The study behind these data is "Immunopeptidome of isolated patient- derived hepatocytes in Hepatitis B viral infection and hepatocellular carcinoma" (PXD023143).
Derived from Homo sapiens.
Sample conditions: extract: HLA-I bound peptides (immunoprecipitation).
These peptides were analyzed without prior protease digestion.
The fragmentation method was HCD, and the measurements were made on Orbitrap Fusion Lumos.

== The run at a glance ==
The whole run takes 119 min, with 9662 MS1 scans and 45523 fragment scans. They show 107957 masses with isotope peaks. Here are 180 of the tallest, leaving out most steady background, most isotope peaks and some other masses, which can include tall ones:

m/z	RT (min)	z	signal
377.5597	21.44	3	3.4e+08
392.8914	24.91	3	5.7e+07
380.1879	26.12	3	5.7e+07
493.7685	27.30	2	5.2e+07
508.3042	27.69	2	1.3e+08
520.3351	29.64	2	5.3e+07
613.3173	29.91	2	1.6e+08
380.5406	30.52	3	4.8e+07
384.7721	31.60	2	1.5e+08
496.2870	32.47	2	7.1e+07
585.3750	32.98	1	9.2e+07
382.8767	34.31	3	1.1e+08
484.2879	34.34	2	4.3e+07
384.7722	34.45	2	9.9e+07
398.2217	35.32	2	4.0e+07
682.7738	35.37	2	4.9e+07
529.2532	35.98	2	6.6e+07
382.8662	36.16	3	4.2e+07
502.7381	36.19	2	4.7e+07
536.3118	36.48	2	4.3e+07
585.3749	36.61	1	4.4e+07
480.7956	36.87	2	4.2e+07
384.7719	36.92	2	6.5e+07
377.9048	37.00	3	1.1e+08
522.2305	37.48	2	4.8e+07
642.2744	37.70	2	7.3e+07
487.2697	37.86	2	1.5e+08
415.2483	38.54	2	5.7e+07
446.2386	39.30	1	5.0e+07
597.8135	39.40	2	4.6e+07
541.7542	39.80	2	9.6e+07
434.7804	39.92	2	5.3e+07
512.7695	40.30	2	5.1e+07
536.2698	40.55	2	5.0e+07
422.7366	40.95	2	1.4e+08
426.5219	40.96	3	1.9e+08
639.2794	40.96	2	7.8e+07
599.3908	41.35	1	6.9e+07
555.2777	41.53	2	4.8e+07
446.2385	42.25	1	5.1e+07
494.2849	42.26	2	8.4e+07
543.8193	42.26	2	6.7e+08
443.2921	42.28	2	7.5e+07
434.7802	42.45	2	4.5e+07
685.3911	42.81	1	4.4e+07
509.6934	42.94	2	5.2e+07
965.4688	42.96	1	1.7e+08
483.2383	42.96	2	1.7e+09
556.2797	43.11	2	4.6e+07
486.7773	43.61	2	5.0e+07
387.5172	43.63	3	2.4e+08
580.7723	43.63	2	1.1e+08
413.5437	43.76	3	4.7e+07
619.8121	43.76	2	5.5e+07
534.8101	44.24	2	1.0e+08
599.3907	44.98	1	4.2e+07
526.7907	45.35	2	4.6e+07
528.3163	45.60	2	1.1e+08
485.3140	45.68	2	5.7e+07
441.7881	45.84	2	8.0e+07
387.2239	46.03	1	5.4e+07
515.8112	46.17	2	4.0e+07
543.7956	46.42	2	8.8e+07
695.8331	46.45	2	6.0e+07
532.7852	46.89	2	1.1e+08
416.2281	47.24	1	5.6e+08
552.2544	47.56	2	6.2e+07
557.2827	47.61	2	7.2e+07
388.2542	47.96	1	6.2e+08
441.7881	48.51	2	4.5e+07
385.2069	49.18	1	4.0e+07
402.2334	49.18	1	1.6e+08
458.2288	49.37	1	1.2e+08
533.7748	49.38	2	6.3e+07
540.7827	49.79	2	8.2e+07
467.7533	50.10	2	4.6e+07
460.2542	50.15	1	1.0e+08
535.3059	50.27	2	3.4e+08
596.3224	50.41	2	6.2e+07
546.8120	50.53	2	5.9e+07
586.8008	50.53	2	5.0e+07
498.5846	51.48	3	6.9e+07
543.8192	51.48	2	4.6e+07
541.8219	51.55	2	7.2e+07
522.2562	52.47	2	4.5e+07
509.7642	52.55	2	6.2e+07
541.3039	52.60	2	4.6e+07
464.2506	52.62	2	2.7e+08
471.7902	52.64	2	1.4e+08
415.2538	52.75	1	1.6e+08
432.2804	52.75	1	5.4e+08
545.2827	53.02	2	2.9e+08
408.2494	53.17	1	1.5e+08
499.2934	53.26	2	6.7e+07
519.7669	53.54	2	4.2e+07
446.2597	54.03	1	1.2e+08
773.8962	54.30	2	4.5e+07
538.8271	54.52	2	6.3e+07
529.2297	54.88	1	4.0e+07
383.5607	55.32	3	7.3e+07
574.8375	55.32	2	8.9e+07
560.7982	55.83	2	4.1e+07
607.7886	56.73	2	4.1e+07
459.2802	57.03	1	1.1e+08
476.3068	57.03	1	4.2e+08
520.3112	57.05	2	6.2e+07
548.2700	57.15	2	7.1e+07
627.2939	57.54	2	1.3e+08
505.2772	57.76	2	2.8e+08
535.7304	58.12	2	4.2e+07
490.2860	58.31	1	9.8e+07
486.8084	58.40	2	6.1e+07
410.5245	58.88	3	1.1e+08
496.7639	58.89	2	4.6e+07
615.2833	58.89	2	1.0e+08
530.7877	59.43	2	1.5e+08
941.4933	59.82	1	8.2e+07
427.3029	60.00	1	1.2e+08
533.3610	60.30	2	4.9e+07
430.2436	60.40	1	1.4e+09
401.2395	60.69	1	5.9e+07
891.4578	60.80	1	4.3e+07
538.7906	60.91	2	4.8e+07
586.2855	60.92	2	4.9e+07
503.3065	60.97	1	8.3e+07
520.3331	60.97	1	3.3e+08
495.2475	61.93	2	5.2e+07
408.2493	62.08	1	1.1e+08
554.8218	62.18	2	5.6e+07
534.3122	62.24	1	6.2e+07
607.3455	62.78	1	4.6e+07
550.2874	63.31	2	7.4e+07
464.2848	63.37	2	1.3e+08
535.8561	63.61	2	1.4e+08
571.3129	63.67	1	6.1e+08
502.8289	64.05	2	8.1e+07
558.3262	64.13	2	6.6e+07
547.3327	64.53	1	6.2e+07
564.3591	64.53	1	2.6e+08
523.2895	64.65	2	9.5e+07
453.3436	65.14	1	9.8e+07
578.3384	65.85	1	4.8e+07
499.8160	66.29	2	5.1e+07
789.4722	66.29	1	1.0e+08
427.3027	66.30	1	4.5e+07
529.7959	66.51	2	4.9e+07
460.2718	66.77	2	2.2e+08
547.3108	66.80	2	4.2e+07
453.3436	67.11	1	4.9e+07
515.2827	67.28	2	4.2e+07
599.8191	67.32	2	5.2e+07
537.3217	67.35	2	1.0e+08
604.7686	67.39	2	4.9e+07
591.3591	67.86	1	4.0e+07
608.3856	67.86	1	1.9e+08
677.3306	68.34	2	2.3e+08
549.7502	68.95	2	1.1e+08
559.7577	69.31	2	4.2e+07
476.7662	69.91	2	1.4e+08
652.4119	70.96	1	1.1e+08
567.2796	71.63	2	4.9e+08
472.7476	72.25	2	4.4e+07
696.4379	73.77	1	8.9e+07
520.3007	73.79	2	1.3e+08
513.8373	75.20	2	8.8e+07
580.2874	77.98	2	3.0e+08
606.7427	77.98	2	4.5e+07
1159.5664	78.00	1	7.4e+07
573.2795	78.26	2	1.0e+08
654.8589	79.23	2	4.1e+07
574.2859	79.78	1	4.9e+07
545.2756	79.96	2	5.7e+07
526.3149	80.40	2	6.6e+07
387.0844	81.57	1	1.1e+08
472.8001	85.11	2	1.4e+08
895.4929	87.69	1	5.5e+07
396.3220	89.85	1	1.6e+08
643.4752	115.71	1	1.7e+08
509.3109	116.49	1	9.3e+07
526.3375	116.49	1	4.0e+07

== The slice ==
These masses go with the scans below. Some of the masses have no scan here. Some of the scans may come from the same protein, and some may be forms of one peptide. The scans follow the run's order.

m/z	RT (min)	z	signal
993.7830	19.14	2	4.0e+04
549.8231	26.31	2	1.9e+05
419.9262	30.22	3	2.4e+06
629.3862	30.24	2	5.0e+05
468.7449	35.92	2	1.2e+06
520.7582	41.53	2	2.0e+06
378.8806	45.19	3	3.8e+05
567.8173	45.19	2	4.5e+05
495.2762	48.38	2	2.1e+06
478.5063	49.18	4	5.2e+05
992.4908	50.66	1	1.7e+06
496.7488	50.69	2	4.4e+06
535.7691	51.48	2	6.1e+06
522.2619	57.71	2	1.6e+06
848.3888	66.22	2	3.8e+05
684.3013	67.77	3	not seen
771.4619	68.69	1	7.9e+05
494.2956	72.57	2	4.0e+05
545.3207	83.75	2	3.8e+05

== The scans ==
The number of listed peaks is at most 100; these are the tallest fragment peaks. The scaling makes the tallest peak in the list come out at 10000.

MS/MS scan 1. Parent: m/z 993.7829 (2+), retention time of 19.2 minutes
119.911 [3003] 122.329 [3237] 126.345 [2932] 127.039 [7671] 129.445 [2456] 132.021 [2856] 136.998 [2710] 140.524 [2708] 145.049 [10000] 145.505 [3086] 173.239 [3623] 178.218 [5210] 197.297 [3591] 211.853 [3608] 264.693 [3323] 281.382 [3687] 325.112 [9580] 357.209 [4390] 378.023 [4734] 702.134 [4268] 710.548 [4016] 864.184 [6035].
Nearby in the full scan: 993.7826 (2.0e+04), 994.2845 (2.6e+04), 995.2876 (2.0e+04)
Candidates, best first: no confident match

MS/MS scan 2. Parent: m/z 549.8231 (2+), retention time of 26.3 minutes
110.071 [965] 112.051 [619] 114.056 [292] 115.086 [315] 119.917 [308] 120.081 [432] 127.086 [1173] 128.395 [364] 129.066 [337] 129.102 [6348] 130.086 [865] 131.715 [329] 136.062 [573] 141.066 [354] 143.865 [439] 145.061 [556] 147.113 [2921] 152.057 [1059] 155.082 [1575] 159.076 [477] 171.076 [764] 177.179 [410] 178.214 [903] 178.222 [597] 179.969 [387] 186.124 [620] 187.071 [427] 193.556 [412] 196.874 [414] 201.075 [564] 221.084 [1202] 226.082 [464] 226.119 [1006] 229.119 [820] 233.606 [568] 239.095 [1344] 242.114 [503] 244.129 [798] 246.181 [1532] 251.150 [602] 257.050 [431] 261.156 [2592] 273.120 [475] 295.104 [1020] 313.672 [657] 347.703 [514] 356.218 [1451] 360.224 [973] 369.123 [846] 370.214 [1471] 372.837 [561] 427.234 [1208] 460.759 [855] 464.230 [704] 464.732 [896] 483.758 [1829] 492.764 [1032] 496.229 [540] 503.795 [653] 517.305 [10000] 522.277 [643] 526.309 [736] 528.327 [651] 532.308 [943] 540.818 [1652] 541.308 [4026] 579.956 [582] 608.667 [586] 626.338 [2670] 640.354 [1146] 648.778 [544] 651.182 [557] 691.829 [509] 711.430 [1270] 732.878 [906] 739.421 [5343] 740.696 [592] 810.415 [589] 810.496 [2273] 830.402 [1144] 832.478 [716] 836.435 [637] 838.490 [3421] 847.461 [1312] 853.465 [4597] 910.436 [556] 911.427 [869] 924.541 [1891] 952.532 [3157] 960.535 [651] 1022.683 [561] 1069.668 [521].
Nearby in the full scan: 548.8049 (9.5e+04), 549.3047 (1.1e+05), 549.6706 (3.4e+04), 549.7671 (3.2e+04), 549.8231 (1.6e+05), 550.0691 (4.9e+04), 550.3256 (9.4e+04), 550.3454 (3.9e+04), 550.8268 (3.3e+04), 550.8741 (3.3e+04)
Candidates, best first:
1. QRIQNVNVK (0.95)
Identified fragments:
y1-H2O 129.102
y1-NH3 130.086
y1 147.113
y2 246.181
y3 360.224
b6++ 370.214
b7++ 427.234
b4 526.309
precursor-H2O++ 540.818
precursor-NH3++ 541.308
b5 640.354
a6 711.430
b6 739.421
b7-NH3 836.435
b7 853.465
a8 924.541
b8 952.532

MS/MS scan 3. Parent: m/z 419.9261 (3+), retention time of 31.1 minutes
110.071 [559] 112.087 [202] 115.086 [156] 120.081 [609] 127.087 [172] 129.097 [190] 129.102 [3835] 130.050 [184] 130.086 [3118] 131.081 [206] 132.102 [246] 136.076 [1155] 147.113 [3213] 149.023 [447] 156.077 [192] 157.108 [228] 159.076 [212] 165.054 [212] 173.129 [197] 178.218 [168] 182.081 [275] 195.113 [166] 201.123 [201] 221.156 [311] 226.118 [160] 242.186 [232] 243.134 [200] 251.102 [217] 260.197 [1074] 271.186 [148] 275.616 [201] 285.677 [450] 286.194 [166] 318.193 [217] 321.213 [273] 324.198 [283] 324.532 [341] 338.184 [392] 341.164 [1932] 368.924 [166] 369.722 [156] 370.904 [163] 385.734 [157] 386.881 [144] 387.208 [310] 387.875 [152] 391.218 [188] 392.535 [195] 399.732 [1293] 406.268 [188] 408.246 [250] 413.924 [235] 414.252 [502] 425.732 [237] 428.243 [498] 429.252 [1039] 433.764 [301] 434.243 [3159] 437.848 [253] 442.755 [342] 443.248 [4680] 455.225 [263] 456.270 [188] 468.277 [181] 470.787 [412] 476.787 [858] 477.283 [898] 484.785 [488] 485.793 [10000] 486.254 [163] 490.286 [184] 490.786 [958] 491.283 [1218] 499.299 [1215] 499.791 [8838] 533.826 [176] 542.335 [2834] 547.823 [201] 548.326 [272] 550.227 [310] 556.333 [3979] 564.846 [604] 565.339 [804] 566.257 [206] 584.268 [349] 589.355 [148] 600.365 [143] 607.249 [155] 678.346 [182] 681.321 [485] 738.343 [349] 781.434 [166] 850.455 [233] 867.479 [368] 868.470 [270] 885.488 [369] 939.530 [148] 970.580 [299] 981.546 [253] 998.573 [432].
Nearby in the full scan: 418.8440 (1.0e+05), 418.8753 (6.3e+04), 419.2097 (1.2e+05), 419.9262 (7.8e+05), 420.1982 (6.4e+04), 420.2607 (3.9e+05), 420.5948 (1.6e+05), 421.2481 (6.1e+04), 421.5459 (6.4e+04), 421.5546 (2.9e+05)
Candidates, best first:
1. RRKEVESILK (0.99)
Identified fragments:
imm. R-NH3 112.087
y1-H2O 129.102
y1-NH3 130.086
y1 147.113
b2++ 157.108
internal-SI-CO 173.129
internal-SI 201.123
b3++ 221.156
y2-H2O 242.186
y2 260.197
b4++ 285.677
b6-NH3++ 391.218
b6++ 399.732
precursor-H2O+++ 413.924
precursor-NH3+++ 414.252
b7-H2O++ 434.243
b7++ 443.248
internal-KEVE 486.254
b8-H2O++ 490.786
b8++ 499.791
b9-NH3++ 547.823
b9-NH3++ 13C 548.326
b9++ 556.333
y5 589.355
b6-NH3 781.434
b7-H2O 867.479
b7-NH3 868.470
b7 885.488
a8 970.580
b8-NH3 981.546
b8 998.573

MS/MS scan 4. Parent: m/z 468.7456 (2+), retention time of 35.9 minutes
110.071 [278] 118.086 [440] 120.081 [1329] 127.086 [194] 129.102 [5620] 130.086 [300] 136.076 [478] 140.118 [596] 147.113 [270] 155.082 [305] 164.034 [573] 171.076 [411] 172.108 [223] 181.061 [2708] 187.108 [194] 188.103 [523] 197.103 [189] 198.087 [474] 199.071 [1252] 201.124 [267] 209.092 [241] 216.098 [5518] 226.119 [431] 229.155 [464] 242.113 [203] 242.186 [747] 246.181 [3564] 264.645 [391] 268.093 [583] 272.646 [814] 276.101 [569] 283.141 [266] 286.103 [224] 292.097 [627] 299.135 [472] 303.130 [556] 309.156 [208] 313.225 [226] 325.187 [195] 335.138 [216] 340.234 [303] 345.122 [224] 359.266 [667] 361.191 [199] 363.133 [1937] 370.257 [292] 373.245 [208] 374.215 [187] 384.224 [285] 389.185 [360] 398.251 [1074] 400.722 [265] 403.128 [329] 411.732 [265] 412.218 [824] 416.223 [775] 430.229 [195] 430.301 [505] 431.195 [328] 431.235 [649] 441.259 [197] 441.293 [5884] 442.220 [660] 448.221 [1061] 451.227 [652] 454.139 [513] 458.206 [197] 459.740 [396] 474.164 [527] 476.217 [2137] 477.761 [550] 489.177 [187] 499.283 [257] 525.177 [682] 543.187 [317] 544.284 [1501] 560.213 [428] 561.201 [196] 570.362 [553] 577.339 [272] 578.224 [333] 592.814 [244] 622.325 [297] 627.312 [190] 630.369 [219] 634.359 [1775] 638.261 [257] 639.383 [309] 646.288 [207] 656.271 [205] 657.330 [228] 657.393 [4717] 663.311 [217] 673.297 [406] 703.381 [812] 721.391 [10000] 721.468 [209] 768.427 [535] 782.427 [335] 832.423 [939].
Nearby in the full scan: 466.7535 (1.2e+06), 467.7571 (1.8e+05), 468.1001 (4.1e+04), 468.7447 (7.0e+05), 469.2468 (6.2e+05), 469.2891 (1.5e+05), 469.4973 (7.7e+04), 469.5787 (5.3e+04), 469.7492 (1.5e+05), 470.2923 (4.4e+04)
Candidates, best first:
1. SQSGM[Oxidation]ALKV (0.99)
Identified fragments:
y1 118.086
a2 188.103
b2-H2O 198.087
b2-NH3 199.071
b2 216.098
y2-NH3 229.155
y2 246.181
internal-GM[Oxidation]A 276.101
b3-NH3 286.103
internal-SGM[Oxidation] 292.097
b3 303.130
internal-ALK 313.225
y3 359.266
internal-SGM[Oxidation]A 363.133
internal-GM[Oxidation]AL 389.185
y8-H2O++ 416.223
y4 430.301
precursor-H2O++ 459.740
b5-H2O 489.177
b6-H2O 560.213
b6-NH3 561.201
y6-CH4SO 570.362
y5 577.339
b6 578.224
b7-CH4SO 627.312
y6 634.359
y7-CH4SO 657.393
b7-H2O 673.297
y7-H2O 703.381
y7 721.391
y8-NH3 832.423

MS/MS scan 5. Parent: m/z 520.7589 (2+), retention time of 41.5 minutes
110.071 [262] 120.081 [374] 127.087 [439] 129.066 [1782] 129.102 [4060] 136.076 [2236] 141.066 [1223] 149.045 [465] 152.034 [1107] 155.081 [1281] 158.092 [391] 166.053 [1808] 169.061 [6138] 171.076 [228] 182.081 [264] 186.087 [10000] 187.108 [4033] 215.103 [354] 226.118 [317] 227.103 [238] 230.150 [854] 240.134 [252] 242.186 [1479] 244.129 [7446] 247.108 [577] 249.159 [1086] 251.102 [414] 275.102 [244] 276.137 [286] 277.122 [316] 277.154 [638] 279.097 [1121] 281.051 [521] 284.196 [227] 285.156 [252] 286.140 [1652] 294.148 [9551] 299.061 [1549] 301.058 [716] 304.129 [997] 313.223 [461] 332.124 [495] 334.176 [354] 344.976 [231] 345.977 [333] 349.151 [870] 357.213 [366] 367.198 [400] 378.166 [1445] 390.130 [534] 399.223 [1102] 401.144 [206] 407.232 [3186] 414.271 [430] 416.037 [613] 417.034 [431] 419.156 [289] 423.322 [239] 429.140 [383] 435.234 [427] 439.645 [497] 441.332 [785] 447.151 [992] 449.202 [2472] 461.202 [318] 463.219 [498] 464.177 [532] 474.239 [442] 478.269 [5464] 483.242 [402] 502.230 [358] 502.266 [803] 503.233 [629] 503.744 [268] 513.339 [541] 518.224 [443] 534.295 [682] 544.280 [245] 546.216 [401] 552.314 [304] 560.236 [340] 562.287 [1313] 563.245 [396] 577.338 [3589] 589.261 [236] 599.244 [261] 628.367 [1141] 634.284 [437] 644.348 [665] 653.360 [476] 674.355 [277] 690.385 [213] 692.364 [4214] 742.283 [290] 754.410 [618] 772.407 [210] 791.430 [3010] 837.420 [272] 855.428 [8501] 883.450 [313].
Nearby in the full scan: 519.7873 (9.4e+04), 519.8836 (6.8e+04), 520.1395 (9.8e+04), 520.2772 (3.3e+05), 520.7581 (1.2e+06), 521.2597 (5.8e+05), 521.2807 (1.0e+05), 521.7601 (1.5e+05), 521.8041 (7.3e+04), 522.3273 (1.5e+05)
Candidates, best first:
1. GQYDVAIKM[Oxidation] (0.99)
Identified fragments:
imm. Y 136.076
a2 158.092
y1 166.053
b2-NH3 169.061
b2 186.087
internal-DV-CO 187.108
internal-DV 215.103
y2-CH4SO 230.150
internal-IK 242.186
internal-YD-CO 251.102
y2-H2O 276.137
y2-NH3 277.122
internal-YD 279.097
internal-VAI 284.196
internal-DVA 286.140
y2 294.148
internal-AIK 313.223
b3-NH3 332.124
b3 349.151
internal-YDV 378.166
internal-DVAI 399.223
y3 407.232
y4-CH4SO 414.271
b4-NH3 447.151
internal-YDVA 449.202
b4 464.177
y4 478.269
y8-H2O++ 483.242
y5-CH4SO 513.339
b5-NH3 546.216
b5 563.245
y5 577.338
y6-CH4SO 628.367
b6 634.284
y6-H2O 674.355
y6 692.364
y7-CH4SO 791.430
y7-H2O 837.420
y7 855.428

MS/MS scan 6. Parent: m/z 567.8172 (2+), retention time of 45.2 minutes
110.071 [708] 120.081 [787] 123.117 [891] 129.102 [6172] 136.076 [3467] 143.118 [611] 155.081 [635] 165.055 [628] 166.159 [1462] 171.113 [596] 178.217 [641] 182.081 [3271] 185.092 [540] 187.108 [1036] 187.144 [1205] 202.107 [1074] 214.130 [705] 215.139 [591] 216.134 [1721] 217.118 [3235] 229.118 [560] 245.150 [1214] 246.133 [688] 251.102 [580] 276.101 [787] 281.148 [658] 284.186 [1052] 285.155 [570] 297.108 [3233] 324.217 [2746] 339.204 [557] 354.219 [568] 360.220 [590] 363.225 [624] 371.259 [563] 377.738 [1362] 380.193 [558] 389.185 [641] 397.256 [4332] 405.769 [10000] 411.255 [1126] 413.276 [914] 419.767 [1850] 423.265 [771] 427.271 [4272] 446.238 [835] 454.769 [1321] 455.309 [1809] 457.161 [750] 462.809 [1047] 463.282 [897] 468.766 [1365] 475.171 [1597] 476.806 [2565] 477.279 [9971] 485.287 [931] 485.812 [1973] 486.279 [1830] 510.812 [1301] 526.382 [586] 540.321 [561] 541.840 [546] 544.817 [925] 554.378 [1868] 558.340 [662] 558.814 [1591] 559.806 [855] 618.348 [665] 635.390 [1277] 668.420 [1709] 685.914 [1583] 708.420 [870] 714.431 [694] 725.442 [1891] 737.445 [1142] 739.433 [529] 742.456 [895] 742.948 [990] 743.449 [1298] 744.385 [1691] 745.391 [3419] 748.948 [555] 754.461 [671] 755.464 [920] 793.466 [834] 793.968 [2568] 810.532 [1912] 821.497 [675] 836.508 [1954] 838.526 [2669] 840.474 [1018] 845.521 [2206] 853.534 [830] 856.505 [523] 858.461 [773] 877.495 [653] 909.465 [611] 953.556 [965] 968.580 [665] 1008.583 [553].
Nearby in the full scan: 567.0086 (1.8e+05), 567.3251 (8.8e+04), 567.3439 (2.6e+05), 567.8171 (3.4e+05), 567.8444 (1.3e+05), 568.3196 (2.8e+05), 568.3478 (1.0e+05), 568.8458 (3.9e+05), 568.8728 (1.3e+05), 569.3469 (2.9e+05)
Candidates, best first:
1. GRIKVNGIDY (0.99)
Identified fragments:
imm. Y 136.076
y1 182.081
b2 214.130
internal-NGI 285.155
y2 297.108
b7-H2O++ 354.219
b7++ 363.225
b8-NH3++ 411.255
b8++ 419.767
b4 455.309
b9-NH3++ 468.766
b9++ 477.279
a5 526.382
b5 554.378
precursor-H2O++ 558.814
b6 668.420
b7-NH3 708.420
b7 725.442
a8 810.532
b8-NH3 821.497
b8 838.526
b9 953.556

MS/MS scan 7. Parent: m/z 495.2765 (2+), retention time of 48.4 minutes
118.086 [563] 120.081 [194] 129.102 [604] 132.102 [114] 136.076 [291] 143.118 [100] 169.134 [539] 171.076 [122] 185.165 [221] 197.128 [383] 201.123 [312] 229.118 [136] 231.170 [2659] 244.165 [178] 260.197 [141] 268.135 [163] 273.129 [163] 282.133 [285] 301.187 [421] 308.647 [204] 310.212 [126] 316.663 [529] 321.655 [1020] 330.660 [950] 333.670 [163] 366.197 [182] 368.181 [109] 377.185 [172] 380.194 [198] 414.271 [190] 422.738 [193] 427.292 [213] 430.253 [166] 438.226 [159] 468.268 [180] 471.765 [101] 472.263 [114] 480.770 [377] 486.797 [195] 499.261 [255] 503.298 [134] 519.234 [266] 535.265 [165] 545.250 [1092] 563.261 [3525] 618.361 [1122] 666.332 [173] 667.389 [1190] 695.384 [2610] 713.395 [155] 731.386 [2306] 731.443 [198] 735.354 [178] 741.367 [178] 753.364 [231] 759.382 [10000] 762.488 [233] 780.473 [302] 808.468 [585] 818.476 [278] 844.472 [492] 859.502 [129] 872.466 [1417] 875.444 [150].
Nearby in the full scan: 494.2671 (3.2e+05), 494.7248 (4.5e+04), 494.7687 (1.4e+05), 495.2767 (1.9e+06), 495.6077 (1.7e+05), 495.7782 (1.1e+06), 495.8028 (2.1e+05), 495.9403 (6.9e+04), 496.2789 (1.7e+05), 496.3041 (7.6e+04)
Candidates, best first:
1. RM[Oxidation]TGTPVLV (0.98)
Identified fragments:
y1 118.086
internal-PV-CO 169.134
internal-PV 197.128
y2 231.170
b5-H2O++ 273.129
b5++ 282.133
internal-PVL 310.212
b6-H2O++ 321.655
b6++ 330.660
b7++ 380.194
y4 427.292
b5-CH4SO 499.261
a5 535.265
b5-H2O 545.250
b5 563.261
b7-CH4SO 695.384
a7 731.386
b7-H2O 741.367
b7 759.382
b8-CH4SO 808.468
a8 844.472
b8 872.466

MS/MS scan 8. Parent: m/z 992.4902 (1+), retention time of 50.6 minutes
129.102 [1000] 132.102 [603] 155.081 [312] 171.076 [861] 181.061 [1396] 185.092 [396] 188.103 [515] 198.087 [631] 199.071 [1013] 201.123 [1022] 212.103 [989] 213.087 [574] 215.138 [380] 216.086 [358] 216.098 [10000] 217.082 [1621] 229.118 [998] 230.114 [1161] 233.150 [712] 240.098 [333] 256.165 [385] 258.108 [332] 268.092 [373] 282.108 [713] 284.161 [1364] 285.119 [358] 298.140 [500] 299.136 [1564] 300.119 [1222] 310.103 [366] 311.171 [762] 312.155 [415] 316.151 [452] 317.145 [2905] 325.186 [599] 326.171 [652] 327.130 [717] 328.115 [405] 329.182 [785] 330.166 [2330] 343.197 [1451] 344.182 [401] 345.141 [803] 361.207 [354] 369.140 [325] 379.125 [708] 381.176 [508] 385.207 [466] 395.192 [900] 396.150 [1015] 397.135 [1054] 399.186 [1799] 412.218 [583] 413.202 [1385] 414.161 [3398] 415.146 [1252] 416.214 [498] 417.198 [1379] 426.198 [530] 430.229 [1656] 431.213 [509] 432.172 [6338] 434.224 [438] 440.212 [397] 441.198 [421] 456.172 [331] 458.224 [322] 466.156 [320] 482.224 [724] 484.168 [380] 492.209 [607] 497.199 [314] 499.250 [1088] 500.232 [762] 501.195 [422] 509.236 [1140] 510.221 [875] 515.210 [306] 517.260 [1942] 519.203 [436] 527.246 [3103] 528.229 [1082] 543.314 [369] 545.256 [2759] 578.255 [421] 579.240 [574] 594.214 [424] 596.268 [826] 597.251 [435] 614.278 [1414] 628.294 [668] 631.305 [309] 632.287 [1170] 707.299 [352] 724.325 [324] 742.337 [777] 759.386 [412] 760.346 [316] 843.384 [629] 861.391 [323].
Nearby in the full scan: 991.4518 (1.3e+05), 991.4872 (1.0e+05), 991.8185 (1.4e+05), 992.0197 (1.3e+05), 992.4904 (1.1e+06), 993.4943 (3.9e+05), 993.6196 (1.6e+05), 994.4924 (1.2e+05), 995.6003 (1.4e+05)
Candidates, best first:
1. SQTDLSQTI (0.99)
Identified fragments:
y1 132.102
a2 188.103
internal-TD-H2O 199.071
internal-LS 201.123
internal-QT-H2O 212.103
y2-H2O 215.138
b2 216.098
internal-TD 217.082
internal-DL 229.118
internal-QT 230.114
y2 233.150
internal-DLS-H2O 298.140
internal-LSQ-H2O 311.171
internal-TDL-H2O 312.155
internal-DLS 316.151
b3 317.145
internal-QTD-H2O 327.130
internal-LSQ 329.182
internal-TDL 330.166
y3-H2O 343.197
internal-QTD 345.141
y3 361.207
b4-H2O 414.161
b4-NH3 415.146
internal-TDLS 417.198
y4-H2O 430.229
y4-NH3 431.213
b4 432.172
internal-QTDL 458.224
a5 517.260
b5-H2O 527.246
b5-NH3 528.229
y5-H2O 543.314
b5 545.256
b6-H2O 614.278
b6 632.287
b7-H2O 742.337
y7-H2O 759.386
b7 760.346
b8-H2O 843.384
b8 861.391

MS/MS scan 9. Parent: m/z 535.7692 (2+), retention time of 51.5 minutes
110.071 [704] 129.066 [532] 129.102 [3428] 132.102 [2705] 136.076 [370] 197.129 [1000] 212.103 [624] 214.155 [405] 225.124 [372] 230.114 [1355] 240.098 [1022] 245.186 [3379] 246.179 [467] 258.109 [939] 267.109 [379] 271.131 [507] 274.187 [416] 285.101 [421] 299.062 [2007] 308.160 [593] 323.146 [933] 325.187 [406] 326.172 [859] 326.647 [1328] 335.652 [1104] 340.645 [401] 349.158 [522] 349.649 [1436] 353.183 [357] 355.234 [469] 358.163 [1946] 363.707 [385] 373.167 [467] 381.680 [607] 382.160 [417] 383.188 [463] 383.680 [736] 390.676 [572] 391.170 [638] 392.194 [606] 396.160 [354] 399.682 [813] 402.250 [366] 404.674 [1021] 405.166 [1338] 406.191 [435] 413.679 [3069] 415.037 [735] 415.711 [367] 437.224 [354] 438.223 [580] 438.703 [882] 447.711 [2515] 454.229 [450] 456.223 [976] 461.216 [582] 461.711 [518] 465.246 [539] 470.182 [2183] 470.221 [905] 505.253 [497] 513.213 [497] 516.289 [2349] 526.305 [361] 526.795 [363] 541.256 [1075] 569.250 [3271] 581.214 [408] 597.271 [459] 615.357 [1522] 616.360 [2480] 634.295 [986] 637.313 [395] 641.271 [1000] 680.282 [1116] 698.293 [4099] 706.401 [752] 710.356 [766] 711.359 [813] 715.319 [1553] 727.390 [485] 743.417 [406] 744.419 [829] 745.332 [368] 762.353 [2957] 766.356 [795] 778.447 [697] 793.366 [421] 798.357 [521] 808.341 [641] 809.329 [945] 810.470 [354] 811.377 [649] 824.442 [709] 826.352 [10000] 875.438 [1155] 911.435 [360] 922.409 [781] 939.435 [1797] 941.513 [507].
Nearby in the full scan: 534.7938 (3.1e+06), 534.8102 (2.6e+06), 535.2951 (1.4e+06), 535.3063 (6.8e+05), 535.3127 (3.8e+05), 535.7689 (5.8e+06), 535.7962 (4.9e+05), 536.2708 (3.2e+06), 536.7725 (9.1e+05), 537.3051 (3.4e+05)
Candidates, best first:
1. GQHM[Oxidation]VEQLL (0.99)
Identified fragments:
imm. H 110.071
y1 132.102
y2 245.186
b3 323.146
b6-H2O++ 340.645
b6++ 349.649
y3-H2O 355.234
b7-H2O++ 404.674
b7-NH3++ 405.166
b7++ 413.679
b8-H2O++ 461.216
b8-NH3++ 461.711
b4 470.182
b8++ 470.221
b5-CH4SO 505.253
internal-HM[Oxidation]VE 513.213
a5 541.256
b5 569.250
b6-CH4SO 634.295
b6-H2O 680.282
b6 698.293
b7-CH4SO 762.353
a7 798.357
b7-H2O 808.341
b7-NH3 809.329
b7 826.352
b8-CH4SO 875.438
a8 911.435
b8-NH3 922.409
b8 939.435

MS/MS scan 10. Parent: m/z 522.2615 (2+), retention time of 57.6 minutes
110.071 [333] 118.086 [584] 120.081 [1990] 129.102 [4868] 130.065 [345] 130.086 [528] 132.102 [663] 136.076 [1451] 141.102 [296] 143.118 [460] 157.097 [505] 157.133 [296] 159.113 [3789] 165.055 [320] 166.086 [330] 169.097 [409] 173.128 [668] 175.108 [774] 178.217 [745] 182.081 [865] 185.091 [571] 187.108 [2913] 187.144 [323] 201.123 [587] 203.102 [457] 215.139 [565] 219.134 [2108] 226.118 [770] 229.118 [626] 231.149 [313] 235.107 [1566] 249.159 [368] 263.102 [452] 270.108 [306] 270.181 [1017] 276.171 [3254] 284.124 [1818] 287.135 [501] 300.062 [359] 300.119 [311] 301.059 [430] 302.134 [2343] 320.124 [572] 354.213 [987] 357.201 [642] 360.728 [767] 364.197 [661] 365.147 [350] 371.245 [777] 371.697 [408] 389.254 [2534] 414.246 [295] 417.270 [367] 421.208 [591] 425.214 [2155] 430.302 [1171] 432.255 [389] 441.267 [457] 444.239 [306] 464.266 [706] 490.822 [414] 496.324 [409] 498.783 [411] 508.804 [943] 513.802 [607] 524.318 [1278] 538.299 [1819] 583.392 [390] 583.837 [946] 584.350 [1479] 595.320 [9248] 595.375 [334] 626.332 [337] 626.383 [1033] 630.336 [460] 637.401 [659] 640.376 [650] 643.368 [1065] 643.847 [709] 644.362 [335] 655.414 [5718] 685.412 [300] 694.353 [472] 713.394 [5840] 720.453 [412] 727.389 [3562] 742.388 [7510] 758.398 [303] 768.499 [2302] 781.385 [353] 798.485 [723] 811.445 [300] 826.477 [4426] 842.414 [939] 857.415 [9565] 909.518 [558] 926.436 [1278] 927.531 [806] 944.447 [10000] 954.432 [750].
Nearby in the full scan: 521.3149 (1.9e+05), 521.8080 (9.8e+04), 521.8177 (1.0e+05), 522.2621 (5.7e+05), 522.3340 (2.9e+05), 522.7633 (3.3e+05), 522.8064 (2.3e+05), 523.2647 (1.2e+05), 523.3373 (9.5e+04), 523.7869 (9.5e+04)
Candidates, best first:
1. VSDFGLSRY (0.99)
Identified fragments:
imm. F 120.081
imm. Y 136.076
a2 159.113
b2-H2O 169.097
internal-LS-CO 173.128
y1 182.081
b2 187.108
internal-LS 201.123
internal-DF-CO 235.107
internal-DF 263.102
b3-H2O 284.124
b3 302.134
internal-DFG 320.124
y6++ 371.697
internal-GLSR 414.246
y3 425.214
y4 538.299
y5 595.320
y6 742.388
y7 857.415
y8-H2O 926.436
y8 944.447

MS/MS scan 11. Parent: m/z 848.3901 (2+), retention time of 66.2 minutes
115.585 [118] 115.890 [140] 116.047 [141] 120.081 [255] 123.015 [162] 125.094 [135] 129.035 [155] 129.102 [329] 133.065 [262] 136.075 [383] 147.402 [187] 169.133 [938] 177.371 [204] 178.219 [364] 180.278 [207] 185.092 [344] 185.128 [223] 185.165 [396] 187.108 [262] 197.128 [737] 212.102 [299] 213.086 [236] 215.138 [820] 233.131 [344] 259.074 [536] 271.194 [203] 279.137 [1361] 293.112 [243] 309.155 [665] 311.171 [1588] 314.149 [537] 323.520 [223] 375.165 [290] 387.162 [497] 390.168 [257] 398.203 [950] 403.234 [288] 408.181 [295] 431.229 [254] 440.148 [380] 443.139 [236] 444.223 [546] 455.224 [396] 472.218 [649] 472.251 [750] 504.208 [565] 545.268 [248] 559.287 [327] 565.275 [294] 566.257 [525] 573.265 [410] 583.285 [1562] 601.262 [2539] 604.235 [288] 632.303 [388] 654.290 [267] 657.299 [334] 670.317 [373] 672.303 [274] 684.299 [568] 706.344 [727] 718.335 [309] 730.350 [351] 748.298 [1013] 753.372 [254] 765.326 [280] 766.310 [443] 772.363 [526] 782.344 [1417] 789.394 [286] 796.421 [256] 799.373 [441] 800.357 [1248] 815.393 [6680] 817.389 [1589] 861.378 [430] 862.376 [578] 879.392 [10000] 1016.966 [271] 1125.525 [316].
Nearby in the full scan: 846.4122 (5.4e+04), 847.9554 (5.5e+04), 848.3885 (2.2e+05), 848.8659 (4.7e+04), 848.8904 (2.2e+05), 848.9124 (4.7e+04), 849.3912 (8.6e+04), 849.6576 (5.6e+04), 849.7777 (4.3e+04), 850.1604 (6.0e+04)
Candidates, best first:
1. FSPVNSGQPPNYEM[Oxidation]L (0.99)
Identified fragments:
imm. F 120.081
imm. Y 136.075
y2-CH4SO 215.138
y2 279.137
internal-PPN 309.155
internal-PVN 311.171
b3-H2O 314.149
internal-PNY 375.165
internal-NSGQ 387.162
y3-H2O 390.168
internal-SPVN 398.203
a4 403.234
y3 408.181
b4 431.229
internal-YEM[Oxidation] 440.148
internal-PVNSG 455.224
internal-PPNY 472.218
internal-PNYE 504.208
b5 545.268
internal-PVNSGQ 583.285
internal-PPNYE 601.262
b6 632.303
b7-NH3 672.303
y6-CH4SO 718.335
internal-PPNYEM[Oxidation] 748.298
y6-NH3 765.326
y6 782.344
a8 789.394
b8-H2O 799.373
b8-NH3 800.357
y7-CH4SO 815.393
b8 817.389
y7-H2O 861.378
y7-NH3 862.376
y7 879.392
b11 1125.525

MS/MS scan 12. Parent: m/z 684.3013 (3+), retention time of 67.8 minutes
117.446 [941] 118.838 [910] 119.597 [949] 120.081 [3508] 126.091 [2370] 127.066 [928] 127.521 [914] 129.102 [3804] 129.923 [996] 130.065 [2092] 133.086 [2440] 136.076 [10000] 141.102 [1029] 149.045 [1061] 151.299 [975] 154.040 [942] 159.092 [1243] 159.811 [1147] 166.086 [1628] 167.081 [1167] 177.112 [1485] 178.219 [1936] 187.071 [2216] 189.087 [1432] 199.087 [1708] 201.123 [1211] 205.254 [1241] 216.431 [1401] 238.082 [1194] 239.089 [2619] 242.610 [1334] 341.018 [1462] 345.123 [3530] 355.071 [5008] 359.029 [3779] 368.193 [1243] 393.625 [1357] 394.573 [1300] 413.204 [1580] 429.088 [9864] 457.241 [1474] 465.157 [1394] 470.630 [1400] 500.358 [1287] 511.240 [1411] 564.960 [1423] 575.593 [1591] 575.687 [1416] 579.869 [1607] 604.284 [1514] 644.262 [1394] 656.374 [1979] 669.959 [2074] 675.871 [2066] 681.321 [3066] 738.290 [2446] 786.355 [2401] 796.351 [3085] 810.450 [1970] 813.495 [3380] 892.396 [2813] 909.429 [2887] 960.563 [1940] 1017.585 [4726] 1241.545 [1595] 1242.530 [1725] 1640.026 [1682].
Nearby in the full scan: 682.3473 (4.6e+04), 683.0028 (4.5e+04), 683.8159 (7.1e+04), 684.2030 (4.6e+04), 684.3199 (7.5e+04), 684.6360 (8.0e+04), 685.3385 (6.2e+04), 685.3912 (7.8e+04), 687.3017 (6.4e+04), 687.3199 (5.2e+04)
Candidates, best first: no peptide assigned

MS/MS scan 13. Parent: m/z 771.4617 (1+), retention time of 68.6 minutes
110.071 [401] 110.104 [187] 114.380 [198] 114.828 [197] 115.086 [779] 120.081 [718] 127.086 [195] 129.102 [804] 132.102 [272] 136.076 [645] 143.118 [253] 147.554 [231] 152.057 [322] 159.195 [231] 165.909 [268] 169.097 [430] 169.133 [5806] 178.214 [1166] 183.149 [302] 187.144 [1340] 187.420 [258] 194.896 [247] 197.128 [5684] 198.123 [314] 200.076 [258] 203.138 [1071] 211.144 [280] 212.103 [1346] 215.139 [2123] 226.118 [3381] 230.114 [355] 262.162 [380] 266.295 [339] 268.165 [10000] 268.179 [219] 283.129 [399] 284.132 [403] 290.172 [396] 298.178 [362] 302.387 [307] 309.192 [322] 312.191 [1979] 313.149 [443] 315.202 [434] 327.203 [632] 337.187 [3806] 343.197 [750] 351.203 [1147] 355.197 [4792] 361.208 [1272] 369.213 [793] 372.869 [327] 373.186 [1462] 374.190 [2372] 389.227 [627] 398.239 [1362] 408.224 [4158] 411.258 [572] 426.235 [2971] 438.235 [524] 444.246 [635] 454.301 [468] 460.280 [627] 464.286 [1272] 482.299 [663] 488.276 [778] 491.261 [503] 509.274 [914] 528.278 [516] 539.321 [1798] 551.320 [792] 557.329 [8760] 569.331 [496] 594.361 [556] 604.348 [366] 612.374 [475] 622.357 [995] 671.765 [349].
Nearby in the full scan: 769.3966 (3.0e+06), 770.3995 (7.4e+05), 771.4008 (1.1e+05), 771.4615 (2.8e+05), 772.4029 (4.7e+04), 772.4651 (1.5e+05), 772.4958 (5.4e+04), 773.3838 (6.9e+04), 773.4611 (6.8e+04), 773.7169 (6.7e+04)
Candidates, best first:
1. TLPVASAL (0.99)
Identified fragments:
y1 132.102
a2 187.144
y2 203.138
internal-ASA-H2O 212.103
b2 215.139
internal-ASA 230.114
internal-PVA 268.165
y3 290.172
b3 312.191
y4-H2O 343.197
internal-PVAS 355.197
y4 361.208
b4 411.258
internal-PVASA 426.235
a5 454.301
y5 460.280
b5-H2O 464.286
b5 482.299
y6-H2O 539.321
b6-H2O 551.320
y6 557.329
b6 569.331
b7-H2O 622.357

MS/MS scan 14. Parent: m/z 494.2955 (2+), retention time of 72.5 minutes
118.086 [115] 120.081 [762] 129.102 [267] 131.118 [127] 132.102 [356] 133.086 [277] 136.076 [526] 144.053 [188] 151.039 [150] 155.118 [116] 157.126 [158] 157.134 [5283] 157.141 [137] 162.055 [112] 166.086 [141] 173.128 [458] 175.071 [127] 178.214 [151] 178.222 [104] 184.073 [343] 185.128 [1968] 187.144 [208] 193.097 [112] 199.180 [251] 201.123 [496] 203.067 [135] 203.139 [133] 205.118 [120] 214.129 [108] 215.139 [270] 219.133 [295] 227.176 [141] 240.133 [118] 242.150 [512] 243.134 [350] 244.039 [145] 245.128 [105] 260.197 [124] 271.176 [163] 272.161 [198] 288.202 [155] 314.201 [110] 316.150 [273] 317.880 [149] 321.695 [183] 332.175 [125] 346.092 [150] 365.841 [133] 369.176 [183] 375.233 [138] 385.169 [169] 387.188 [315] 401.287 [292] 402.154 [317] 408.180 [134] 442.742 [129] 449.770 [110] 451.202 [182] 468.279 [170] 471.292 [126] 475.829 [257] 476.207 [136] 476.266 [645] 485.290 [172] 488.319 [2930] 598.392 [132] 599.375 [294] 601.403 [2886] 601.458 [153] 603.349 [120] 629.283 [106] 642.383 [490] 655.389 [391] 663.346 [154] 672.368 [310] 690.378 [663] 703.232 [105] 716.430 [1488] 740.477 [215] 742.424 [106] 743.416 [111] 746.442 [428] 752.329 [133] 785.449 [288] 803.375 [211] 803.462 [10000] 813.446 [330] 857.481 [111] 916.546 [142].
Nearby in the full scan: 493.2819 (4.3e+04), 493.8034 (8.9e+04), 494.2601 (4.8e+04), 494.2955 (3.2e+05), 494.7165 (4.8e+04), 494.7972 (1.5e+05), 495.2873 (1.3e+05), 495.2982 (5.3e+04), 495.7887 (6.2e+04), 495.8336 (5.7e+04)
Candidates, best first:
1. ALSDLLSRL (0.99)
Identified fragments:
y1 132.102
a2 157.134
internal-LS-CO 173.128
internal-SD-CO 175.071
b2 185.128
internal-LL-CO 199.180
internal-LS 201.123
internal-SD 203.067
internal-LL 227.176
y2-NH3 271.176
b3 272.161
y2 288.202
internal-LSD 316.150
b4-H2O 369.176
y3 375.233
b4 387.188
y8-H2O++ 449.770
y4-NH3 471.292
precursor-H2O++ 485.290
y4 488.319
y5 601.403
y6 716.430
y7-H2O 785.449
y7 803.462
y8 916.546

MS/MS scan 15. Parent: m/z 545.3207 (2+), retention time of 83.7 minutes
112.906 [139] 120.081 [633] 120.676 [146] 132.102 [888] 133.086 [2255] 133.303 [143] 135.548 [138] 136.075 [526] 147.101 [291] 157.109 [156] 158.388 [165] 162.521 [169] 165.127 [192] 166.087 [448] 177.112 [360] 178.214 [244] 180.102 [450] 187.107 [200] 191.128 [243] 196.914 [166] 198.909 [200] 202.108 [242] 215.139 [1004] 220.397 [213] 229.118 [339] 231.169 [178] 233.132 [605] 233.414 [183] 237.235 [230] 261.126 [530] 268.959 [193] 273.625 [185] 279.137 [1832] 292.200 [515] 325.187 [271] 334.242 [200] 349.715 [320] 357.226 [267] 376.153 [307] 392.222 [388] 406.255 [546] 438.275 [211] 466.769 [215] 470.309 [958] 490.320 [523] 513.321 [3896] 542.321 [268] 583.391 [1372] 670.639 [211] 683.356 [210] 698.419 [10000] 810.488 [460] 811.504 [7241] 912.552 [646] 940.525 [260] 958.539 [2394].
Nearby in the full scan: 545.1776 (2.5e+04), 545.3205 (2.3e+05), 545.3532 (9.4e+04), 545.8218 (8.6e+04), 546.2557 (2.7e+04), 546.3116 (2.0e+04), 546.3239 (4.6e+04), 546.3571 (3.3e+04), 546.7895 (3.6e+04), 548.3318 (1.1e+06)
Candidates, best first:
1. RVTLLDLM[Oxidation]I (0.99)
Identified fragments:
y1 132.102
y2-CH4SO 215.139
internal-LD 229.118
y2-H2O 261.126
y2 279.137
b5++ 292.200
b6++ 349.715
b3 357.226
internal-DLM[Oxidation] 376.153
y3 392.222
b7++ 406.255
b4 470.309
precursor-CH4SO++ 513.321
b5 583.391
b6 698.419
b7 811.504
b8-H2O 940.525
b8 958.539

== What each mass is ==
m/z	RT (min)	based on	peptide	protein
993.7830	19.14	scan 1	unassigned	-
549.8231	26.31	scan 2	QRIQNVNVK	AHCTF1
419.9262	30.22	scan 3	RRKEVESILK	BNIP3
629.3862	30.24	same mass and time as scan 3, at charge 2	RRKEVESILK	BNIP3
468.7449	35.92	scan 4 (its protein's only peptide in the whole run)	SQSGM[Oxidation]ALKV	RAI2 (rests on one peptide)
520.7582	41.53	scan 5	GQYDVAIKM[Oxidation]	BTK
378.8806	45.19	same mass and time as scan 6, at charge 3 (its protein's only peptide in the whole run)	GRIKVNGIDY	MRPS9 (rests on one peptide)
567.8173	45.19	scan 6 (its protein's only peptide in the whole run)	GRIKVNGIDY	MRPS9 (rests on one peptide)
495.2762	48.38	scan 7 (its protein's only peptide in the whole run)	RM[Oxidation]TGTPVLV	KLHL42 (rests on one peptide)
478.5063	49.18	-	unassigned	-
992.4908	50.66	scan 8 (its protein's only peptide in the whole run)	SQTDLSQTI	TOR1AIP1 (rests on one peptide)
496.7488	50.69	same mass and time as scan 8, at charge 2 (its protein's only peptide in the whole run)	SQTDLSQTI	TOR1AIP1 (rests on one peptide)
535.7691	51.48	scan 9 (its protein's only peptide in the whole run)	GQHM[Oxidation]VEQLL	NSDHL (rests on one peptide)
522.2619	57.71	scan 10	VSDFGLSRY	BTK (or a close relative)
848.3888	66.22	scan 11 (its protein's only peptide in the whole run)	FSPVNSGQPPNYEM[Oxidation]L	IFITM2 (or a close relative) (rests on one peptide)
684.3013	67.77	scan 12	unassigned	-
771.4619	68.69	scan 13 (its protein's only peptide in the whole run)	TLPVASAL	VGLL4 (rests on one peptide)
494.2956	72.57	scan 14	ALSDLLSRL	FRY
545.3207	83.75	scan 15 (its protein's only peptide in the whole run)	RVTLLDLM[Oxidation]I	ATXN10 (rests on one peptide)

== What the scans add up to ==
- Scans 5 and 10: 2 peptides of Tyrosine-protein kinase BTK (BTK, Q06187). These scans cover residues 423-431 and 537-545 of its 659 residues. 1 of the peptides could also come from a close relative.